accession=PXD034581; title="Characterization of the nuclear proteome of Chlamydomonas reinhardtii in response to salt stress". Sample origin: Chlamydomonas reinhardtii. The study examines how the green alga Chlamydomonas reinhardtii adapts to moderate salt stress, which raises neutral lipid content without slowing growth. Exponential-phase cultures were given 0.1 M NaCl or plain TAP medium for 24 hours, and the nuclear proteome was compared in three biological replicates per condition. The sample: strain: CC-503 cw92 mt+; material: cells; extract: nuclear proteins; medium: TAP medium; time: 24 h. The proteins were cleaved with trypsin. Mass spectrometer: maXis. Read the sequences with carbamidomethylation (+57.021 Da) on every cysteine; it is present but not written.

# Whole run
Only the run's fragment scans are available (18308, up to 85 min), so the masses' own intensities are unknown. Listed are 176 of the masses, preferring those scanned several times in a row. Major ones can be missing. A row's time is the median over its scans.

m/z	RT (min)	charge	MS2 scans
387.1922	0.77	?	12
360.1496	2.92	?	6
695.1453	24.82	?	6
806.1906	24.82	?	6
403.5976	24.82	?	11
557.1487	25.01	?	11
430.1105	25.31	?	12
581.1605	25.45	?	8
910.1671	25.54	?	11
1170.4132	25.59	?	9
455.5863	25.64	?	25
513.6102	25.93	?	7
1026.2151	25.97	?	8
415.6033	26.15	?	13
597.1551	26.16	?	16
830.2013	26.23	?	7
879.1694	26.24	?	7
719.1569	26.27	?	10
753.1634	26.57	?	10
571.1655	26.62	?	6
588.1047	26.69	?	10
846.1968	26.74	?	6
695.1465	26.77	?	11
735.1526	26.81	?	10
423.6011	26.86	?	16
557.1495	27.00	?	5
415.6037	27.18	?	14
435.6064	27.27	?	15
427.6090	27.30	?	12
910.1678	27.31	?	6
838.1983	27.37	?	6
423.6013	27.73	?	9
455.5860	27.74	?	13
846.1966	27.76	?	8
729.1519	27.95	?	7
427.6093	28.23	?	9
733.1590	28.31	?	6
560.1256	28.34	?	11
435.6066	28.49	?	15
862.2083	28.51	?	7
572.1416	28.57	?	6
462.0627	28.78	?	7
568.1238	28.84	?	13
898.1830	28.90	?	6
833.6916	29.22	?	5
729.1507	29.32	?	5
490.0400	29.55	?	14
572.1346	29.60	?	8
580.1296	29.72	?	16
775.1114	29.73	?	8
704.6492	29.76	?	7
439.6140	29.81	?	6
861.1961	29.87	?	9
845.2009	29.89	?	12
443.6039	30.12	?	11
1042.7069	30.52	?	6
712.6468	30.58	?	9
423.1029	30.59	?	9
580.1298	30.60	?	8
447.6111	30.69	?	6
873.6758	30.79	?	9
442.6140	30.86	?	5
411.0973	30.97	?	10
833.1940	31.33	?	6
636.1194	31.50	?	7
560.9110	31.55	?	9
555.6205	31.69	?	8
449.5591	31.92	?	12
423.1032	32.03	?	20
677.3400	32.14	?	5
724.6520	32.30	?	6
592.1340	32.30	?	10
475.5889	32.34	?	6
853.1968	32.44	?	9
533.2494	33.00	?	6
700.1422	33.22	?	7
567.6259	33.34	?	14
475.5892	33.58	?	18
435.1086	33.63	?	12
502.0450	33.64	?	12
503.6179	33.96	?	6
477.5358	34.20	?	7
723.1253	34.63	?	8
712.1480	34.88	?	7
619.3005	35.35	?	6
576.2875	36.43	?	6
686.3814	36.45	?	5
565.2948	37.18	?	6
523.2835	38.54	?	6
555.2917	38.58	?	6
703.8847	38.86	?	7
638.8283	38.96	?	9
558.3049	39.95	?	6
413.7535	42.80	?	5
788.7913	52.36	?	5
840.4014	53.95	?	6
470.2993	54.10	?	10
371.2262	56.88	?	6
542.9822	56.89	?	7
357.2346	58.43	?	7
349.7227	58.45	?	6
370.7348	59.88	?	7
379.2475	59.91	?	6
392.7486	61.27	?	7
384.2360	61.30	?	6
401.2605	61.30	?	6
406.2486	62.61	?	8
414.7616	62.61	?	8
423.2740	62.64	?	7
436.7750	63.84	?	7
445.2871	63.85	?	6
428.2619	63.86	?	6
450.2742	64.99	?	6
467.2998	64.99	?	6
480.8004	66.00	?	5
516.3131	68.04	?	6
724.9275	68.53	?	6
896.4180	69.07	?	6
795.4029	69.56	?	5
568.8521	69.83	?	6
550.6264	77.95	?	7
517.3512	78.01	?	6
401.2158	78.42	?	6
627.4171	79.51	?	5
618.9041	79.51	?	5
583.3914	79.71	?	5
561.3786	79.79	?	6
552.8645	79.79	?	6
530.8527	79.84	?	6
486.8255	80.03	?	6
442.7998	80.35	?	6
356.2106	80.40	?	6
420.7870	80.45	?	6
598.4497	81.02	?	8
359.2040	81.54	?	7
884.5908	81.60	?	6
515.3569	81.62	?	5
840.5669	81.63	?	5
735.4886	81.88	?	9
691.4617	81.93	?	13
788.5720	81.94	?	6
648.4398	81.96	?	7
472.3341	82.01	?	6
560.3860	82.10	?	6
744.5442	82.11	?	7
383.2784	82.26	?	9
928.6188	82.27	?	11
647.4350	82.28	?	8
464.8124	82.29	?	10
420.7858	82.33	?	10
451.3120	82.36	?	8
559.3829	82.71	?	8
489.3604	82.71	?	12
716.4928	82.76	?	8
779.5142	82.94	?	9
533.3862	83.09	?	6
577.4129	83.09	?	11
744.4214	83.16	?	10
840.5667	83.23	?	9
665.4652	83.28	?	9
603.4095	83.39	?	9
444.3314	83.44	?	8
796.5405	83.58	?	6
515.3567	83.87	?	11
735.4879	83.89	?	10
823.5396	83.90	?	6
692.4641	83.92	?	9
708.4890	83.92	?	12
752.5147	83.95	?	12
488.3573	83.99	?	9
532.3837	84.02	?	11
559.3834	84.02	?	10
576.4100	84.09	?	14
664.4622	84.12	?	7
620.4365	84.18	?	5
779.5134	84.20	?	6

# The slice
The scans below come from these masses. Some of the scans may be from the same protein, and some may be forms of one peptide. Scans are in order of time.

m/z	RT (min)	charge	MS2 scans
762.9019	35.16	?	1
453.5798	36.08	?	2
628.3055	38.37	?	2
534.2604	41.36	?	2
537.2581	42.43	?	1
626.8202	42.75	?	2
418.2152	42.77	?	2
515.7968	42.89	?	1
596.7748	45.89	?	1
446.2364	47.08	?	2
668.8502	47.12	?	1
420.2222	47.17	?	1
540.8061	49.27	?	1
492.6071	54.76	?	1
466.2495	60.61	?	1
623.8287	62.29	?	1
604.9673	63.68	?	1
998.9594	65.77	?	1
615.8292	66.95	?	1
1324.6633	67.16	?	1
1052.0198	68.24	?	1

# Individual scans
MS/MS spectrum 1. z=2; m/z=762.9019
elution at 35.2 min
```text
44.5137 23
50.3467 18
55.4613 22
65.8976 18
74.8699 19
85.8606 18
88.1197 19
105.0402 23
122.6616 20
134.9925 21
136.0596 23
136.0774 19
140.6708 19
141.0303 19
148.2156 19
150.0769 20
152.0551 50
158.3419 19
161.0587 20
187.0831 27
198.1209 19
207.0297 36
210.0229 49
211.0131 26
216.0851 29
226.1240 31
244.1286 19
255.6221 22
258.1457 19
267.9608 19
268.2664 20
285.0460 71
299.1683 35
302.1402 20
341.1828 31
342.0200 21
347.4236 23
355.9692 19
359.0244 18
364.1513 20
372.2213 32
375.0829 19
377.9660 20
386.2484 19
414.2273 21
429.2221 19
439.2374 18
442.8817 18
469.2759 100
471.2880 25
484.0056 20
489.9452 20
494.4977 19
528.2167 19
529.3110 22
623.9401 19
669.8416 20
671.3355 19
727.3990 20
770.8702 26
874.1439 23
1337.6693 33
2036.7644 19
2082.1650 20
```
Candidate peptides: {"AVQESIDANKPPGAK": "90%"}
Annotation: y3-NH3 = 258.1457, b3 = 299.1683, y4 = 372.2213, y5 = 469.2759, y14 2+ = 727.3990, y13-NH3 = 1337.6693

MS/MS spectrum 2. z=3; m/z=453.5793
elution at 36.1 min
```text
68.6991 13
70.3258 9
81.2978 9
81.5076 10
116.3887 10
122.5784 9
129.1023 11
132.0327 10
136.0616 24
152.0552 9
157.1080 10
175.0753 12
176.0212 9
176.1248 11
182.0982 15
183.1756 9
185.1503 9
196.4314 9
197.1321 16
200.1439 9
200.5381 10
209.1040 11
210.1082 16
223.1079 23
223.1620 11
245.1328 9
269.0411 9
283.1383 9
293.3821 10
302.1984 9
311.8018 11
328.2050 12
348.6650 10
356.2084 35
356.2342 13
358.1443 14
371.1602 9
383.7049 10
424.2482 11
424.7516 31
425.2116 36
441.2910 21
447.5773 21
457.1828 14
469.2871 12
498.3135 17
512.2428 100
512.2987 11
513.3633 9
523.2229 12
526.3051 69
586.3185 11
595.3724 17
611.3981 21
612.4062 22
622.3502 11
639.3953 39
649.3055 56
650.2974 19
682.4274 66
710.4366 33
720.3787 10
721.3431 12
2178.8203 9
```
Candidate peptides: {"RAQLGLAHSYSR": "99%"}
Annotation: y1-H2O = 157.1080, a3 = 328.2050, b3 = 356.2084, b8 2+ = 424.2482, y3 = 425.2116, a4 = 441.2910, precursor-H2O 3+ = 447.5773, b4 = 469.2871, a5 = 498.3135, y4 = 512.2428, b5 = 526.3051, a6 = 611.3981, b6 = 639.3953, y5 = 649.3055, b7 = 710.4366

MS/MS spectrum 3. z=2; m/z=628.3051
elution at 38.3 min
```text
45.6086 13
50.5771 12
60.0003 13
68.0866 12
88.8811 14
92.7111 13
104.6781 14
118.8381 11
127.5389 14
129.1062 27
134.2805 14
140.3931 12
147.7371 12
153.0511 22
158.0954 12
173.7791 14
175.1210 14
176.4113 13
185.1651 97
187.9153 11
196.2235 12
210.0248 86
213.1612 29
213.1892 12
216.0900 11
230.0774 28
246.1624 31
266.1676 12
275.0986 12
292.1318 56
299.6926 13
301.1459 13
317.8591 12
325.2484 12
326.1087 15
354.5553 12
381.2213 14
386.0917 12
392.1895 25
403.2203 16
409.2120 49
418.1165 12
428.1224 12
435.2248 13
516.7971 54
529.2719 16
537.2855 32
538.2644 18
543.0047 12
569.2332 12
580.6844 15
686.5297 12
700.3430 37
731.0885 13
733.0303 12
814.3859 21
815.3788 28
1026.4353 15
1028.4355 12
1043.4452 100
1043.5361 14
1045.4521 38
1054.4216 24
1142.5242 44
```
Candidate peptides: {"IVNDNYQYAR": "99%"}
Annotation: y1-NH3 = 158.0954, y1 = 175.1210, a2 = 185.1651, b2 = 213.1612, y3-NH3 = 392.1895, y3 = 409.2120, y4 = 537.2855, b5-H2O = 538.2644, int. NYQY = 569.2332, y5 = 700.3430, y6 = 814.3859, y8-NH3 = 1026.4353, y8 = 1043.4452, y9 = 1142.5242

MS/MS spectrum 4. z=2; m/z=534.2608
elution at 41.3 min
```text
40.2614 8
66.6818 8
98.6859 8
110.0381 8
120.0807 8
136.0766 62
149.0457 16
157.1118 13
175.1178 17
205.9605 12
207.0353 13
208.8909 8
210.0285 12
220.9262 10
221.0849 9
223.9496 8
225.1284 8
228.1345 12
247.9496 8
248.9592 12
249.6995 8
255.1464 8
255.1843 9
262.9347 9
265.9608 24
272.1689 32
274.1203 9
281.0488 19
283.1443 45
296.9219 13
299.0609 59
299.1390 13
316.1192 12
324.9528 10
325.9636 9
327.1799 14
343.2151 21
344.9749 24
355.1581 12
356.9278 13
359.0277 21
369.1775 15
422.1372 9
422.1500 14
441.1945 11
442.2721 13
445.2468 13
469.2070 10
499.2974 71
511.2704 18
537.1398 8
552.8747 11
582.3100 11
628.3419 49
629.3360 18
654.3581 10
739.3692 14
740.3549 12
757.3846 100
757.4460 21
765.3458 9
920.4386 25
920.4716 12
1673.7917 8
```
Candidate peptides: {"FYEEGVAPR": "99%"}
Annotation: Imm-F = 120.0807, Imm-Y = 136.0766, y1 = 175.1178, int. GVA = 228.1345, y2-NH3 = 255.1464, y2 = 272.1689, a2 = 283.1443, y3 = 343.2151, y4 = 442.2721, y5 = 499.2974, y6 = 628.3419, y7-H2O = 739.3692, y7-NH3 = 740.3549, y7 = 757.3846, y8 = 920.4386

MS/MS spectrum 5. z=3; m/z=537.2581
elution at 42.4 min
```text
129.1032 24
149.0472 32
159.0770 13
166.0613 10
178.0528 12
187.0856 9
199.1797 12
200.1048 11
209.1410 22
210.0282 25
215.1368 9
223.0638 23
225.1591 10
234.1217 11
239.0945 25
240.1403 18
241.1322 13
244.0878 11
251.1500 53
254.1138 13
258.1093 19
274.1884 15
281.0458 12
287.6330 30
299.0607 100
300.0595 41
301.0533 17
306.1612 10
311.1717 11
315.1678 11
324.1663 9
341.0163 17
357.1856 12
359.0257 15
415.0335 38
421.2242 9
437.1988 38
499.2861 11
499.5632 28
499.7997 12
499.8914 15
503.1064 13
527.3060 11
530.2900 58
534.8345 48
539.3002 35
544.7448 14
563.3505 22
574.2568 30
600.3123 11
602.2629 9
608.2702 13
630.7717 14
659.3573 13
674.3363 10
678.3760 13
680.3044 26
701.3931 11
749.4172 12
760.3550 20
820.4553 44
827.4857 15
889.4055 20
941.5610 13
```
Candidate peptides: {"IHVGDAQESVHMMR": "99%"}
Annotation: b2 = 251.1500, y4 2+ = 287.6330, y2 = 306.1612, int. SVH = 324.1663, y3 = 437.1988, y13 3+ = 499.5632, y9 2+ = 544.7448, y4 = 574.2568, y10 2+ = 602.2629, y11 2+ = 630.7717, y12 2+ = 680.3044, y6 = 760.3550, y7 = 889.4055

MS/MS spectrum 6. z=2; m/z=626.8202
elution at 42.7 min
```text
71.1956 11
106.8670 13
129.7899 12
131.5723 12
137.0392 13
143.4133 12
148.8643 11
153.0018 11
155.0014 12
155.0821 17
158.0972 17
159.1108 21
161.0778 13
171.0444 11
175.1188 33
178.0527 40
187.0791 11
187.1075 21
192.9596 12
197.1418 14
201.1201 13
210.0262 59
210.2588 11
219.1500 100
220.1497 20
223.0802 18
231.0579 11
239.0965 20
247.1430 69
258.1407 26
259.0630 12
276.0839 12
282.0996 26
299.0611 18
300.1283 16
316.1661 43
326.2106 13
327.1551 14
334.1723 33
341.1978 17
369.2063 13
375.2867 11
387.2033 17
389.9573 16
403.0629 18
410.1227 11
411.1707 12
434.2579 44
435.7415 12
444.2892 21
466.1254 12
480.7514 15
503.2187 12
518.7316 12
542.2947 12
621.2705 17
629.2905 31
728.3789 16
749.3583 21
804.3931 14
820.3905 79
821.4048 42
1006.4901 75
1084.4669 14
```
Candidate peptides: {"FVSVAEADMKR": "99%"}
Annotation: y1 = 175.1188, a2 = 219.1500, b2 = 247.1430, b3-H2O = 316.1661, b3 = 334.1723, y3 = 434.2579, y6 = 749.3583, y7 = 820.3905, y9 = 1006.4901

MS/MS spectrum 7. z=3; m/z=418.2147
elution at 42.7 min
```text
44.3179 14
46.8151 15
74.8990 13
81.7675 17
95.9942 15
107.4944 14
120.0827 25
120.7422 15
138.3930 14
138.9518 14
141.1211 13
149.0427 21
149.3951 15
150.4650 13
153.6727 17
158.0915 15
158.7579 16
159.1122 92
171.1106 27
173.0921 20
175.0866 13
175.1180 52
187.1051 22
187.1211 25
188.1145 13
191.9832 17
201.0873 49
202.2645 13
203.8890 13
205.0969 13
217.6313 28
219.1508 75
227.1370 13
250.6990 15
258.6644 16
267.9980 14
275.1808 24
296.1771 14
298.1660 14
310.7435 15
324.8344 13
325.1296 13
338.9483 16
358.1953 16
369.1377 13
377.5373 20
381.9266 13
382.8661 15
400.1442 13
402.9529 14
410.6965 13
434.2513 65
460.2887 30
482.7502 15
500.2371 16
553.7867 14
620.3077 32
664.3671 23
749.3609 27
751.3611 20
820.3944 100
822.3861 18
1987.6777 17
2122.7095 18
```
The same neutral mass as scan 6, in a different charge state and at about the same time. Recurring here: that scan's y1, y3, y6 and y7.
Candidate peptides: {"FVSVAEADMKR": "98%"}
Annotation: Imm-F = 120.0827, y1-NH3 = 158.0915, y1 = 175.1180, y3 2+ = 217.6313, a2 = 219.1508, y7 2+ = 410.6965, y3 = 434.2513, y5 = 620.3077, y6 = 749.3609, y7 = 820.3944

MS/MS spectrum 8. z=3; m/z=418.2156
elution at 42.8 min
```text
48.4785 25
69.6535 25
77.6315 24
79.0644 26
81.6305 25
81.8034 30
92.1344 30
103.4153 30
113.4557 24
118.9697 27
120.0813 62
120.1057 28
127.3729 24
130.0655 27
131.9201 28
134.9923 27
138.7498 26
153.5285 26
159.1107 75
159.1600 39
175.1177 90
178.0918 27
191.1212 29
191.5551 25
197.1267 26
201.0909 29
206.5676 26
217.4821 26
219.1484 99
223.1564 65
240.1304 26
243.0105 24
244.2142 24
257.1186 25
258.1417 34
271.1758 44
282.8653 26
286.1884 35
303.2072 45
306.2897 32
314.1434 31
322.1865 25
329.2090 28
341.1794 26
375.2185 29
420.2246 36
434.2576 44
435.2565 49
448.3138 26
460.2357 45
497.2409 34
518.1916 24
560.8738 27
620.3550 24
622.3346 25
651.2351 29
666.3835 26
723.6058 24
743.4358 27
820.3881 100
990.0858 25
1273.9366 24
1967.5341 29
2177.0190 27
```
Same neutral mass as scan 6, at another charge and at about the same time. Recurring here: that scan's y1, y3 and y7.
Candidate peptides: {"FVSVAEADMKR": "90%"}
Annotation: Imm-F = 120.0813, y1 = 175.1177, a2 = 219.1484, y2-NH3 = 286.1884, y3 = 434.2576, y8 2+ = 460.2357, y7 = 820.3881

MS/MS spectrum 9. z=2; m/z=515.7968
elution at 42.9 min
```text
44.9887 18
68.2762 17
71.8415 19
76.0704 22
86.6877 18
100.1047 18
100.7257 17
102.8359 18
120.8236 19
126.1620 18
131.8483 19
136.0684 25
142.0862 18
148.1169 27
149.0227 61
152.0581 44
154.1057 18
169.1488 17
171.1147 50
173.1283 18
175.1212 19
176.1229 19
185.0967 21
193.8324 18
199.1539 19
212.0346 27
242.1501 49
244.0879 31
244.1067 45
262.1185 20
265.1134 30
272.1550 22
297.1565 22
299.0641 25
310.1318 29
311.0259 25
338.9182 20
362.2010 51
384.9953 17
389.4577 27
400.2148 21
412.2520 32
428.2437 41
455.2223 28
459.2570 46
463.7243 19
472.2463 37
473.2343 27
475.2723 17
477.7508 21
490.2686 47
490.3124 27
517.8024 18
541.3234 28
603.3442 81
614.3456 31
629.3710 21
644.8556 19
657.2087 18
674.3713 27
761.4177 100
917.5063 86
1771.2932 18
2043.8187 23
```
Candidate peptides: {"IGVSALQNTK": "99%"}
Annotation: b2 = 171.1147, y3 = 362.2010, b5 = 428.2437, y9 2+ = 459.2570, y4-H2O = 472.2463, y4-NH3 = 473.2343, y4 = 490.2686, y5 = 603.3442, y6 = 674.3713, y7 = 761.4177, y9 = 917.5063

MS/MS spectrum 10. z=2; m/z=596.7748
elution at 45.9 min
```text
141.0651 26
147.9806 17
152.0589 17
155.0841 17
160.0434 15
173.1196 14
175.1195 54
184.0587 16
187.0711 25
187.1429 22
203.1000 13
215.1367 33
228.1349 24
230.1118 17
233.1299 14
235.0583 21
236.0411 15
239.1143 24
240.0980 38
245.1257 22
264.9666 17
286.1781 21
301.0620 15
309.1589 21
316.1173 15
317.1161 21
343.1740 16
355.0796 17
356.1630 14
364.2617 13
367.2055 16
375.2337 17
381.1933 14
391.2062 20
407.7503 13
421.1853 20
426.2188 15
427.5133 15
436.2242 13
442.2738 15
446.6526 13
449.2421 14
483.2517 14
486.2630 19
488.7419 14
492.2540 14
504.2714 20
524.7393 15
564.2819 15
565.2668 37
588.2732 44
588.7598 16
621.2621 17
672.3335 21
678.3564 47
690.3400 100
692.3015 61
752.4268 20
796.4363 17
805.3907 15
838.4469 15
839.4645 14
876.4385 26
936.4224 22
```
Candidate peptides: {"QQMIAEAMDR": "99%"}
Annotation: y1 = 175.1195, b2-H2O = 239.1143, b2-NH3 = 240.0980, y3 = 421.1853, precursor-NH3 2+ = 588.2732, y5 = 621.2621, y6 = 692.3015, y7 = 805.3907, y8 = 936.4224

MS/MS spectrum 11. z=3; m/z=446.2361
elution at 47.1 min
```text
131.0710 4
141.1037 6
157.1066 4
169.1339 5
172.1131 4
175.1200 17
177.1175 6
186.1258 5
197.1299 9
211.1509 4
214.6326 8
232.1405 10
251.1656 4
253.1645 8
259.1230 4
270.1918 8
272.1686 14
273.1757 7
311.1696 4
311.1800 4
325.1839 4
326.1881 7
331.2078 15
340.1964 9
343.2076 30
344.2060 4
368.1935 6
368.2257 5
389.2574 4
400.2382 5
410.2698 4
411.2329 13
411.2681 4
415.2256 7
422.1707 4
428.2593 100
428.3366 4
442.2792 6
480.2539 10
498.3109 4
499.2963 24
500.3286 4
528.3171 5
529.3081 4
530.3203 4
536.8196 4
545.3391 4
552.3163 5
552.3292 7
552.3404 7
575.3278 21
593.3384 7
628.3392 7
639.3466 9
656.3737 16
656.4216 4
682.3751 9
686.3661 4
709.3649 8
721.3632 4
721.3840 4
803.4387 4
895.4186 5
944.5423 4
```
Compared with scan 4, this peptide measures about 269.18 Da heavier. Recurring here: that scan's y1, y2, y3, y4, y5 and y6.
Candidate peptides: {"LRFYEEGVAPR": "99%"}
Annotation: y1-H2O = 157.1066, y1 = 175.1200, b2-NH3 = 253.1645, b2 = 270.1918, y2 = 272.1686, int. GVAP = 325.1839, y3 = 343.2076, y4 = 442.2792, y5 = 499.2963, y6 = 628.3392, b5 = 709.3649, b7 = 895.4186

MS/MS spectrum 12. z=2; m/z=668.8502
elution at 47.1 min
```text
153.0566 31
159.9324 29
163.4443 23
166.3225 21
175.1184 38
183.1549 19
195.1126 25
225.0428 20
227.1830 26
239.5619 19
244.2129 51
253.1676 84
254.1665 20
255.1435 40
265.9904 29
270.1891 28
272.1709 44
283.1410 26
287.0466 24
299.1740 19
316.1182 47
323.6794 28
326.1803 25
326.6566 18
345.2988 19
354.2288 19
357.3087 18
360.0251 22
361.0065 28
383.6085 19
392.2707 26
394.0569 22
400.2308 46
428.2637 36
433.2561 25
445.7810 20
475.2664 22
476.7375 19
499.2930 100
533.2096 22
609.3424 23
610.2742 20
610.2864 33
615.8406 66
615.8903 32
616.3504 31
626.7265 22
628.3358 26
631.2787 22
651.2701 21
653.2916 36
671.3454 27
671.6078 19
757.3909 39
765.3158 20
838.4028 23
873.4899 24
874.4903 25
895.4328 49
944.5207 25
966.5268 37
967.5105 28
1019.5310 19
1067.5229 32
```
Same neutral mass as scan 11, at another charge and at about the same time. Recurring here: scan 11's b2, b7, y1, y2, y5 and y6.
Candidate peptides: {"LRFYEEGVAPR": "99%"}
Annotation: y1 = 175.1184, b2-NH3 = 253.1676, y2-NH3 = 255.1435, b2 = 270.1891, y2 = 272.1709, y3-NH3 = 326.1803, b3-NH3 = 400.2308, y5 = 499.2930, y6 = 628.3358, y7 = 757.3909, b6 = 838.4028, b7 = 895.4328, y9 = 1067.5229

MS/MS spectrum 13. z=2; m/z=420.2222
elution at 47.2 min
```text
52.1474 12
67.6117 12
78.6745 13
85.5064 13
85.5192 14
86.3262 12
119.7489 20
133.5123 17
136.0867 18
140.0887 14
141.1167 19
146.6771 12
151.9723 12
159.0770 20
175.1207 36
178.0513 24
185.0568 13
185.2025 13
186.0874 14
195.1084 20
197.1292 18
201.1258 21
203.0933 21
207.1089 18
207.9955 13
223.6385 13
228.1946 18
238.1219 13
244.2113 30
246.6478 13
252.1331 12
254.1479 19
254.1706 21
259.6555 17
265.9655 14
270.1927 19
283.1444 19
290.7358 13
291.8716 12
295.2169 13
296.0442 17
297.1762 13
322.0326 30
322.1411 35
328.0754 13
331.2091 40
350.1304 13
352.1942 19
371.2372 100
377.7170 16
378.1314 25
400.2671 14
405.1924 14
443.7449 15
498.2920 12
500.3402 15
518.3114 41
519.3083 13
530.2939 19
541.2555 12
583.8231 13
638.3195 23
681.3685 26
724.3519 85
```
Candidate peptides: no peptide assigned

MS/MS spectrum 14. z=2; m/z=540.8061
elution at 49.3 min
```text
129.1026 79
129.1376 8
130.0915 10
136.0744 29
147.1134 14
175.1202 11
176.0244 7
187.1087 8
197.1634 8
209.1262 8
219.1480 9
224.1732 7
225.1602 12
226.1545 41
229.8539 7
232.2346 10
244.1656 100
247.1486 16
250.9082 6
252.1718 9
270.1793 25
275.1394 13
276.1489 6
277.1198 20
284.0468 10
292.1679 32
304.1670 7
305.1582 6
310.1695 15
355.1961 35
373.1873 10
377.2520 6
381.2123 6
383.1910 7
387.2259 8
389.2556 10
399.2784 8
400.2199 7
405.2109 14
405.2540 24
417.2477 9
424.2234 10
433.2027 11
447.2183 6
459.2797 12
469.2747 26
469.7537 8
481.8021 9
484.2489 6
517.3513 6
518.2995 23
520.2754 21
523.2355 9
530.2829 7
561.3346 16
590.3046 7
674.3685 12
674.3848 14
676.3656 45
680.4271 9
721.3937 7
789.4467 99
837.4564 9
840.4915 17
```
Candidate peptides: {"YKLGVFEPK": "99%"}
Annotation: y1-H2O = 129.1026, Imm-Y = 136.0744, y1 = 147.1134, y2-H2O = 226.1545, y2 = 244.1656, int. LGV = 270.1793, b2-NH3 = 275.1394, int. FE = 277.1198, b2 = 292.1679, int. GVF = 304.1670, y3-H2O = 355.1961, a3 = 377.2520, b3 = 405.2540, int. LGVF = 417.2477, y8 2+ = 459.2797, y4 = 520.2754, b5 = 561.3346, y6 = 676.3656, y7 = 789.4467, b7 = 837.4564

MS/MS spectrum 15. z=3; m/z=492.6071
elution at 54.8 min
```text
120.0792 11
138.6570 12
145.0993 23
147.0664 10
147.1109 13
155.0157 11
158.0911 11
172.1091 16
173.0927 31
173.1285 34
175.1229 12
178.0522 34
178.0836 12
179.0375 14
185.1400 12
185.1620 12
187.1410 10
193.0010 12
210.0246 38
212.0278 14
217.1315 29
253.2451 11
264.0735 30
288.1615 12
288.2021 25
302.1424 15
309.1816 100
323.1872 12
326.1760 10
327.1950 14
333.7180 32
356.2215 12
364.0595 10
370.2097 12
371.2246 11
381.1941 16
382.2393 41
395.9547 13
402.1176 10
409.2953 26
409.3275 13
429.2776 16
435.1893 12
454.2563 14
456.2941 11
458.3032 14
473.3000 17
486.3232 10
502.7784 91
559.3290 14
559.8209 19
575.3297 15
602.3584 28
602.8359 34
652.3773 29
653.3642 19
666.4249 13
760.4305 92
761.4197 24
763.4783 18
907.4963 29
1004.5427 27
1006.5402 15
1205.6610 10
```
Candidate peptides: {"ATVSLPFGTGKELR": "90%"}
Annotation: Imm-F = 120.0792, a2 = 145.0993, y1-NH3 = 158.0911, b2 = 173.0927, y2 = 288.2021, int. KEL = 371.2246, y8 2+ = 454.2563, y9 2+ = 502.7784, y10 2+ = 559.3290, y5 = 602.3584, y11 2+ = 602.8359, y12 2+ = 652.3773, y7 = 760.4305, y8 = 907.4963, y9 = 1004.5427

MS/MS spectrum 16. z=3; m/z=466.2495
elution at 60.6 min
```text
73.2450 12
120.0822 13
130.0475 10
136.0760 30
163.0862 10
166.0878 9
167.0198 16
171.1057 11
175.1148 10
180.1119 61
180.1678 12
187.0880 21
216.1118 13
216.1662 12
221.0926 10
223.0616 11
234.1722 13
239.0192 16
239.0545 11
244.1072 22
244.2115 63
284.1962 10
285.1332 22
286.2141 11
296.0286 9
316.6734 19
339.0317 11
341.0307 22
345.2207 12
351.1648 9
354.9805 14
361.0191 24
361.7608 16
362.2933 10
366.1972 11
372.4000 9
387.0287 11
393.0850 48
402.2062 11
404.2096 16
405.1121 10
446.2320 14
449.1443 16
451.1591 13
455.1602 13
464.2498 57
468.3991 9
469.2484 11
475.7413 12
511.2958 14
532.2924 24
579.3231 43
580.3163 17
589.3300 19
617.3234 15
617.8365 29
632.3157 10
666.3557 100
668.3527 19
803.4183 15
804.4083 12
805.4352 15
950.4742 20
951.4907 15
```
Candidate peptides: {"YGLIFHSSFIGR": "99%"}
Annotation: Imm-F = 120.0822, Imm-Y = 136.0760, b2 = 221.0926, int. GLI = 284.1962, y3 = 345.2207, b6 2+ = 366.1972, y7 2+ = 402.2062, y8 2+ = 475.7413, y9 2+ = 532.2924, y5 = 579.3231, y10-NH3 2+ = 580.3163, y6 = 666.3557, y7 = 803.4183, y8 = 950.4742

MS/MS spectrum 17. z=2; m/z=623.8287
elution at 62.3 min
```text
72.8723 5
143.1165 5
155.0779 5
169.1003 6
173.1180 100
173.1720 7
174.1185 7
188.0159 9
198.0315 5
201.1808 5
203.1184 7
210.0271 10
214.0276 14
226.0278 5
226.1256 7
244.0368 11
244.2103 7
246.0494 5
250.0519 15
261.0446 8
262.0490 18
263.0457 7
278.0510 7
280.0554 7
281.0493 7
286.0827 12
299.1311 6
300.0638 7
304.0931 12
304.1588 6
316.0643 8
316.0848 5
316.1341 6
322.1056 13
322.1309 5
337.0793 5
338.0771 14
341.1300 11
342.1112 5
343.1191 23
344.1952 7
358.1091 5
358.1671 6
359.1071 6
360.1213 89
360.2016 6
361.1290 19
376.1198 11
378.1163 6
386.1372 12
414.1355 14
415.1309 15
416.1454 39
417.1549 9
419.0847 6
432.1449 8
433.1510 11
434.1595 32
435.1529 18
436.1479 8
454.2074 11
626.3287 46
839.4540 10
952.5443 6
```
Candidate peptides: {"M(ox)FLYSLTLSR": "60%"}
Annotation: b3-CH4SO = 344.1952, y7 = 839.4540, y8 = 952.5443

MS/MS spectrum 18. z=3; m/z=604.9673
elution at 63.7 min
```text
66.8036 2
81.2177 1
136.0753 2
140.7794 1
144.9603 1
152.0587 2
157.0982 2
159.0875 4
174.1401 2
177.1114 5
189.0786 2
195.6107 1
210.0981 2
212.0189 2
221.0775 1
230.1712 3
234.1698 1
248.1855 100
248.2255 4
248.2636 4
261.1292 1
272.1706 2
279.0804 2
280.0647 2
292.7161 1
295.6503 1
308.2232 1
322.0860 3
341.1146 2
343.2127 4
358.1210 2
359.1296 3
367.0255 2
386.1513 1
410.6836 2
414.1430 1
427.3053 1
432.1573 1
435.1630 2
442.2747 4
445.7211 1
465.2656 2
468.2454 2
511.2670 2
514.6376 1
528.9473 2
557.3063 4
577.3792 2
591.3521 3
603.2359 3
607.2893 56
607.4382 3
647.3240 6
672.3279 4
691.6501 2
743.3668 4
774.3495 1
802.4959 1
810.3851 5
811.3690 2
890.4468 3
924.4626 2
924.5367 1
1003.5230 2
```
Candidate peptides: {"KADNAFYIFADDVAPR": "90%"}
Annotation: Imm-Y = 136.0753, y2 = 272.1706, y3 = 343.2127, y4 = 442.2747, y8 2+ = 445.7211, y5 = 557.3063, b6 = 647.3240, y6 = 672.3279, y7 = 743.3668, b7 = 810.3851, b15-NH3 2+ = 811.3690, y8 = 890.4468, y9 = 1003.5230

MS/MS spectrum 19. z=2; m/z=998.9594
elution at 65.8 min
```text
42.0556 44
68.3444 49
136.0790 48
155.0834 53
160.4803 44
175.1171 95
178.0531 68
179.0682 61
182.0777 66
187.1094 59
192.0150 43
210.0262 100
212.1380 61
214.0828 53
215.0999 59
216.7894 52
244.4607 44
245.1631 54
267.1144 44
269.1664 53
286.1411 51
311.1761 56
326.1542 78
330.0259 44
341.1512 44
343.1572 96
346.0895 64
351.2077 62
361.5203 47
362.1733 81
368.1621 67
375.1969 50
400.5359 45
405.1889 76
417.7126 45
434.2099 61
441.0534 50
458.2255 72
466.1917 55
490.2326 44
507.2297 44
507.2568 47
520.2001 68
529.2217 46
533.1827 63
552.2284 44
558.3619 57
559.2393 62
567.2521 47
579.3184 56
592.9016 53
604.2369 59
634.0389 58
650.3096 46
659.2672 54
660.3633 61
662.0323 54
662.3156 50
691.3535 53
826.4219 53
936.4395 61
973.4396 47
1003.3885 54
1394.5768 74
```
Candidate peptides: {"DVFAGIDDDINDQVEFGK": "65%"}
Annotation: a2 = 187.1094, b2 = 215.0999, y3 = 351.2077, b3 = 362.1733, b5 = 490.2326, y5 = 579.3184, y8 = 936.4395

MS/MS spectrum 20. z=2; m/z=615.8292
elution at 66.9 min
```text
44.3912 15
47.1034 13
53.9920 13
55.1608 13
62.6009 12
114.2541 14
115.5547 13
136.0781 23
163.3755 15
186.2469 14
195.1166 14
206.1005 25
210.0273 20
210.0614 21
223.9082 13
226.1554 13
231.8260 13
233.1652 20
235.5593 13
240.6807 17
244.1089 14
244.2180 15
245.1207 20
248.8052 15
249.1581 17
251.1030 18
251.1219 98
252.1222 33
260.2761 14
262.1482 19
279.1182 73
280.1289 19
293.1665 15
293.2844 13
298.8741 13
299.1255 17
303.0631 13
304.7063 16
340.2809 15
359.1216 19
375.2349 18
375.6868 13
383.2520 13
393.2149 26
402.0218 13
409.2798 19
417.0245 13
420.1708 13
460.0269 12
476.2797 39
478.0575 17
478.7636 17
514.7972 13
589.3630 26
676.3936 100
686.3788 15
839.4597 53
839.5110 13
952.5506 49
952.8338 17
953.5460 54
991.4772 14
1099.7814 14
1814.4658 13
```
Candidate peptides: {"MFLYSLTLSR": "99%"}
Annotation: Imm-Y = 136.0781, y2-NH3 = 245.1207, a2 = 251.1219, y2 = 262.1482, b2 = 279.1182, y3 = 375.2349, y4 = 476.2797, y5 = 589.3630, y6 = 676.3936, y7 = 839.4597, y8 = 952.5506, y8 iso1 = 953.5460

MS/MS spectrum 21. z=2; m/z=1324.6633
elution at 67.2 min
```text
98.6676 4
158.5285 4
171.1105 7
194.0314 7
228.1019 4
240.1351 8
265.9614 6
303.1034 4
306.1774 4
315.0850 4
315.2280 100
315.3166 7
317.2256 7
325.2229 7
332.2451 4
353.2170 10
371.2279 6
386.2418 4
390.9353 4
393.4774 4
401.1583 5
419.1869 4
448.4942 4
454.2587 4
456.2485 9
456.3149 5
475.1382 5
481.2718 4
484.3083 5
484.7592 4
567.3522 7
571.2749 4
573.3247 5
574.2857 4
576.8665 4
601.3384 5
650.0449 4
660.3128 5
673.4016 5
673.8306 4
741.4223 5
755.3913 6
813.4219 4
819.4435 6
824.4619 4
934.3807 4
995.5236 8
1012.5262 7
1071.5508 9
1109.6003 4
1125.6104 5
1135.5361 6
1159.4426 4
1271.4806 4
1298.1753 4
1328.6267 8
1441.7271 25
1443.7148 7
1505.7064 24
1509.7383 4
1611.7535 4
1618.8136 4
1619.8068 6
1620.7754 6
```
Candidate peptides: {"LGSIIQETTSIPCISNDM(ox)VGEVLR": "90%"}
Annotation: b2 = 171.1105, b3-H2O = 240.1351, b4-H2O = 353.2170, b4 = 371.2279, a5 = 456.3149, b5 = 484.3083, y5 = 573.3247, b7 = 741.4223, y7 = 819.4435, b8-H2O = 824.4619, b10-H2O = 1012.5262, b11-H2O = 1125.6104, y10 = 1135.5361, y13 = 1505.7064, y14 = 1618.8136, y14 iso1 = 1619.8068

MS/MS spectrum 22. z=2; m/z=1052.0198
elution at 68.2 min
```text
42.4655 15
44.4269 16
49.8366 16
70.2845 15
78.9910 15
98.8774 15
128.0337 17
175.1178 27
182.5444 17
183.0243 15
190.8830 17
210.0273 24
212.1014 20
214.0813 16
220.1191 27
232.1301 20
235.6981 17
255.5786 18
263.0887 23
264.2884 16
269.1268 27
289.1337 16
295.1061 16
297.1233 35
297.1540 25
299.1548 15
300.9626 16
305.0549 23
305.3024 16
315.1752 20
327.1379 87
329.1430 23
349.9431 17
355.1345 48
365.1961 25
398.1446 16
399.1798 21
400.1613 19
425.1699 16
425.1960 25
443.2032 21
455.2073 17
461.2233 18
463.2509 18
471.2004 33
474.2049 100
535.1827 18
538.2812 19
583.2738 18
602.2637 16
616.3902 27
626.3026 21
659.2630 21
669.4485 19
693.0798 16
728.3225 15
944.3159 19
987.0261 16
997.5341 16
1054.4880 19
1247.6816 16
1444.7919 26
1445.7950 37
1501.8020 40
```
Candidate peptides: {"MPGGMGAGPTGMETVLLVGTAR": "60%"}
Annotation: y1 = 175.1178, b8 = 659.2630, y14 = 1444.7919, y14 iso1 = 1445.7950, y15 = 1501.8020

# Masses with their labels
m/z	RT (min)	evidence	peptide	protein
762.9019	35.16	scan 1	AVQESIDANKPPGAK	Ribosomal protein (A8I8Z4)
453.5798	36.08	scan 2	RAQLGLAHSYSR	Nucleolar protein 56 (A0A2K3D4E7)
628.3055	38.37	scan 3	IVNDNYQYAR	Nucleolar protein 56 (A0A2K3D4E7)
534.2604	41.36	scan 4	FYEEGVAPR	Nucleolar protein 56 (A0A2K3D4E7)
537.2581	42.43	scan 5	IHVGDAQESVHMMR	Splicing factor 3B subunit 3 (A0A2K3DHC5)
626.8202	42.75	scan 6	FVSVAEADMKR	Nucleolar protein 56 (A0A2K3D4E7)
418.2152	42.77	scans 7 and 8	FVSVAEADMKR	Nucleolar protein 56 (A0A2K3D4E7)
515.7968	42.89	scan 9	IGVSALQNTK	Ribosomal protein (A8I8Z4)
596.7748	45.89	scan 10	QQMIAEAMDR	Splicing factor 3B subunit 3 (A0A2K3DHC5)
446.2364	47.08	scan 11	LRFYEEGVAPR	Nucleolar protein 56 (A0A2K3D4E7)
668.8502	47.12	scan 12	LRFYEEGVAPR	Nucleolar protein 56 (A0A2K3D4E7)
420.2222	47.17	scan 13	unlabelled	-
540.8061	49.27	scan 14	YKLGVFEPK	Nucleolar protein 56 (A0A2K3D4E7)
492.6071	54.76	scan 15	ATVSLPFGTGKELR	Ribosomal protein (A8I8Z4)
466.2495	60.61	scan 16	YGLIFHSSFIGR	Nucleolar protein 56 (A0A2K3D4E7)
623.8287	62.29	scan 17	M(ox)FLYSLTLSR (uncertain)	Splicing factor 3B subunit 3 (A0A2K3DHC5), if the peptide is right
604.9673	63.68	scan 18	KADNAFYIFADDVAPR	Splicing factor 3B subunit 3 (A0A2K3DHC5)
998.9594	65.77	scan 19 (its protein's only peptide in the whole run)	DVFAGIDDDINDQVEFGK (uncertain)	psbB, if the peptide is right (rests on one peptide)
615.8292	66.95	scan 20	MFLYSLTLSR	Splicing factor 3B subunit 3 (A0A2K3DHC5)
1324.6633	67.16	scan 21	LGSIIQETTSIPCISNDM(ox)VGEVLR	Nucleolar protein 56 (A0A2K3D4E7)
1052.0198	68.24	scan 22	MPGGMGAGPTGMETVLLVGTAR (uncertain)	Splicing factor 3B subunit 3 (A0A2K3DHC5), if the peptide is right

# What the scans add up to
- Scans 1, 9 and 15: 3 peptides of Ribosomal protein (CHLRE_02g088900v5, A8I8Z4). These scans cover residues 121-134, 251-265 and 284-293 of its 297 residues.
- Scans 2, 3, 4, 6, 7, 8, 11, 12, 14, 16 and 21: 8 peptides of Nucleolar protein 56 (CHLRE_12g525200v5, A0A2K3D4E7). These scans cover residues 94-126, 135-156, 205-214, 350-361 and 407-417 of its 503 residues.
- Scans 5, 10, 18 and 20: 4 peptides of Splicing factor 3B subunit 3 (CHLRE_08g372800v5, A0A2K3DHC5). These scans cover residues 1-10, 998-1011, 1014-1029 and 1188-1197 of its 1214 residues. Scans 17 and 22 may belong here too.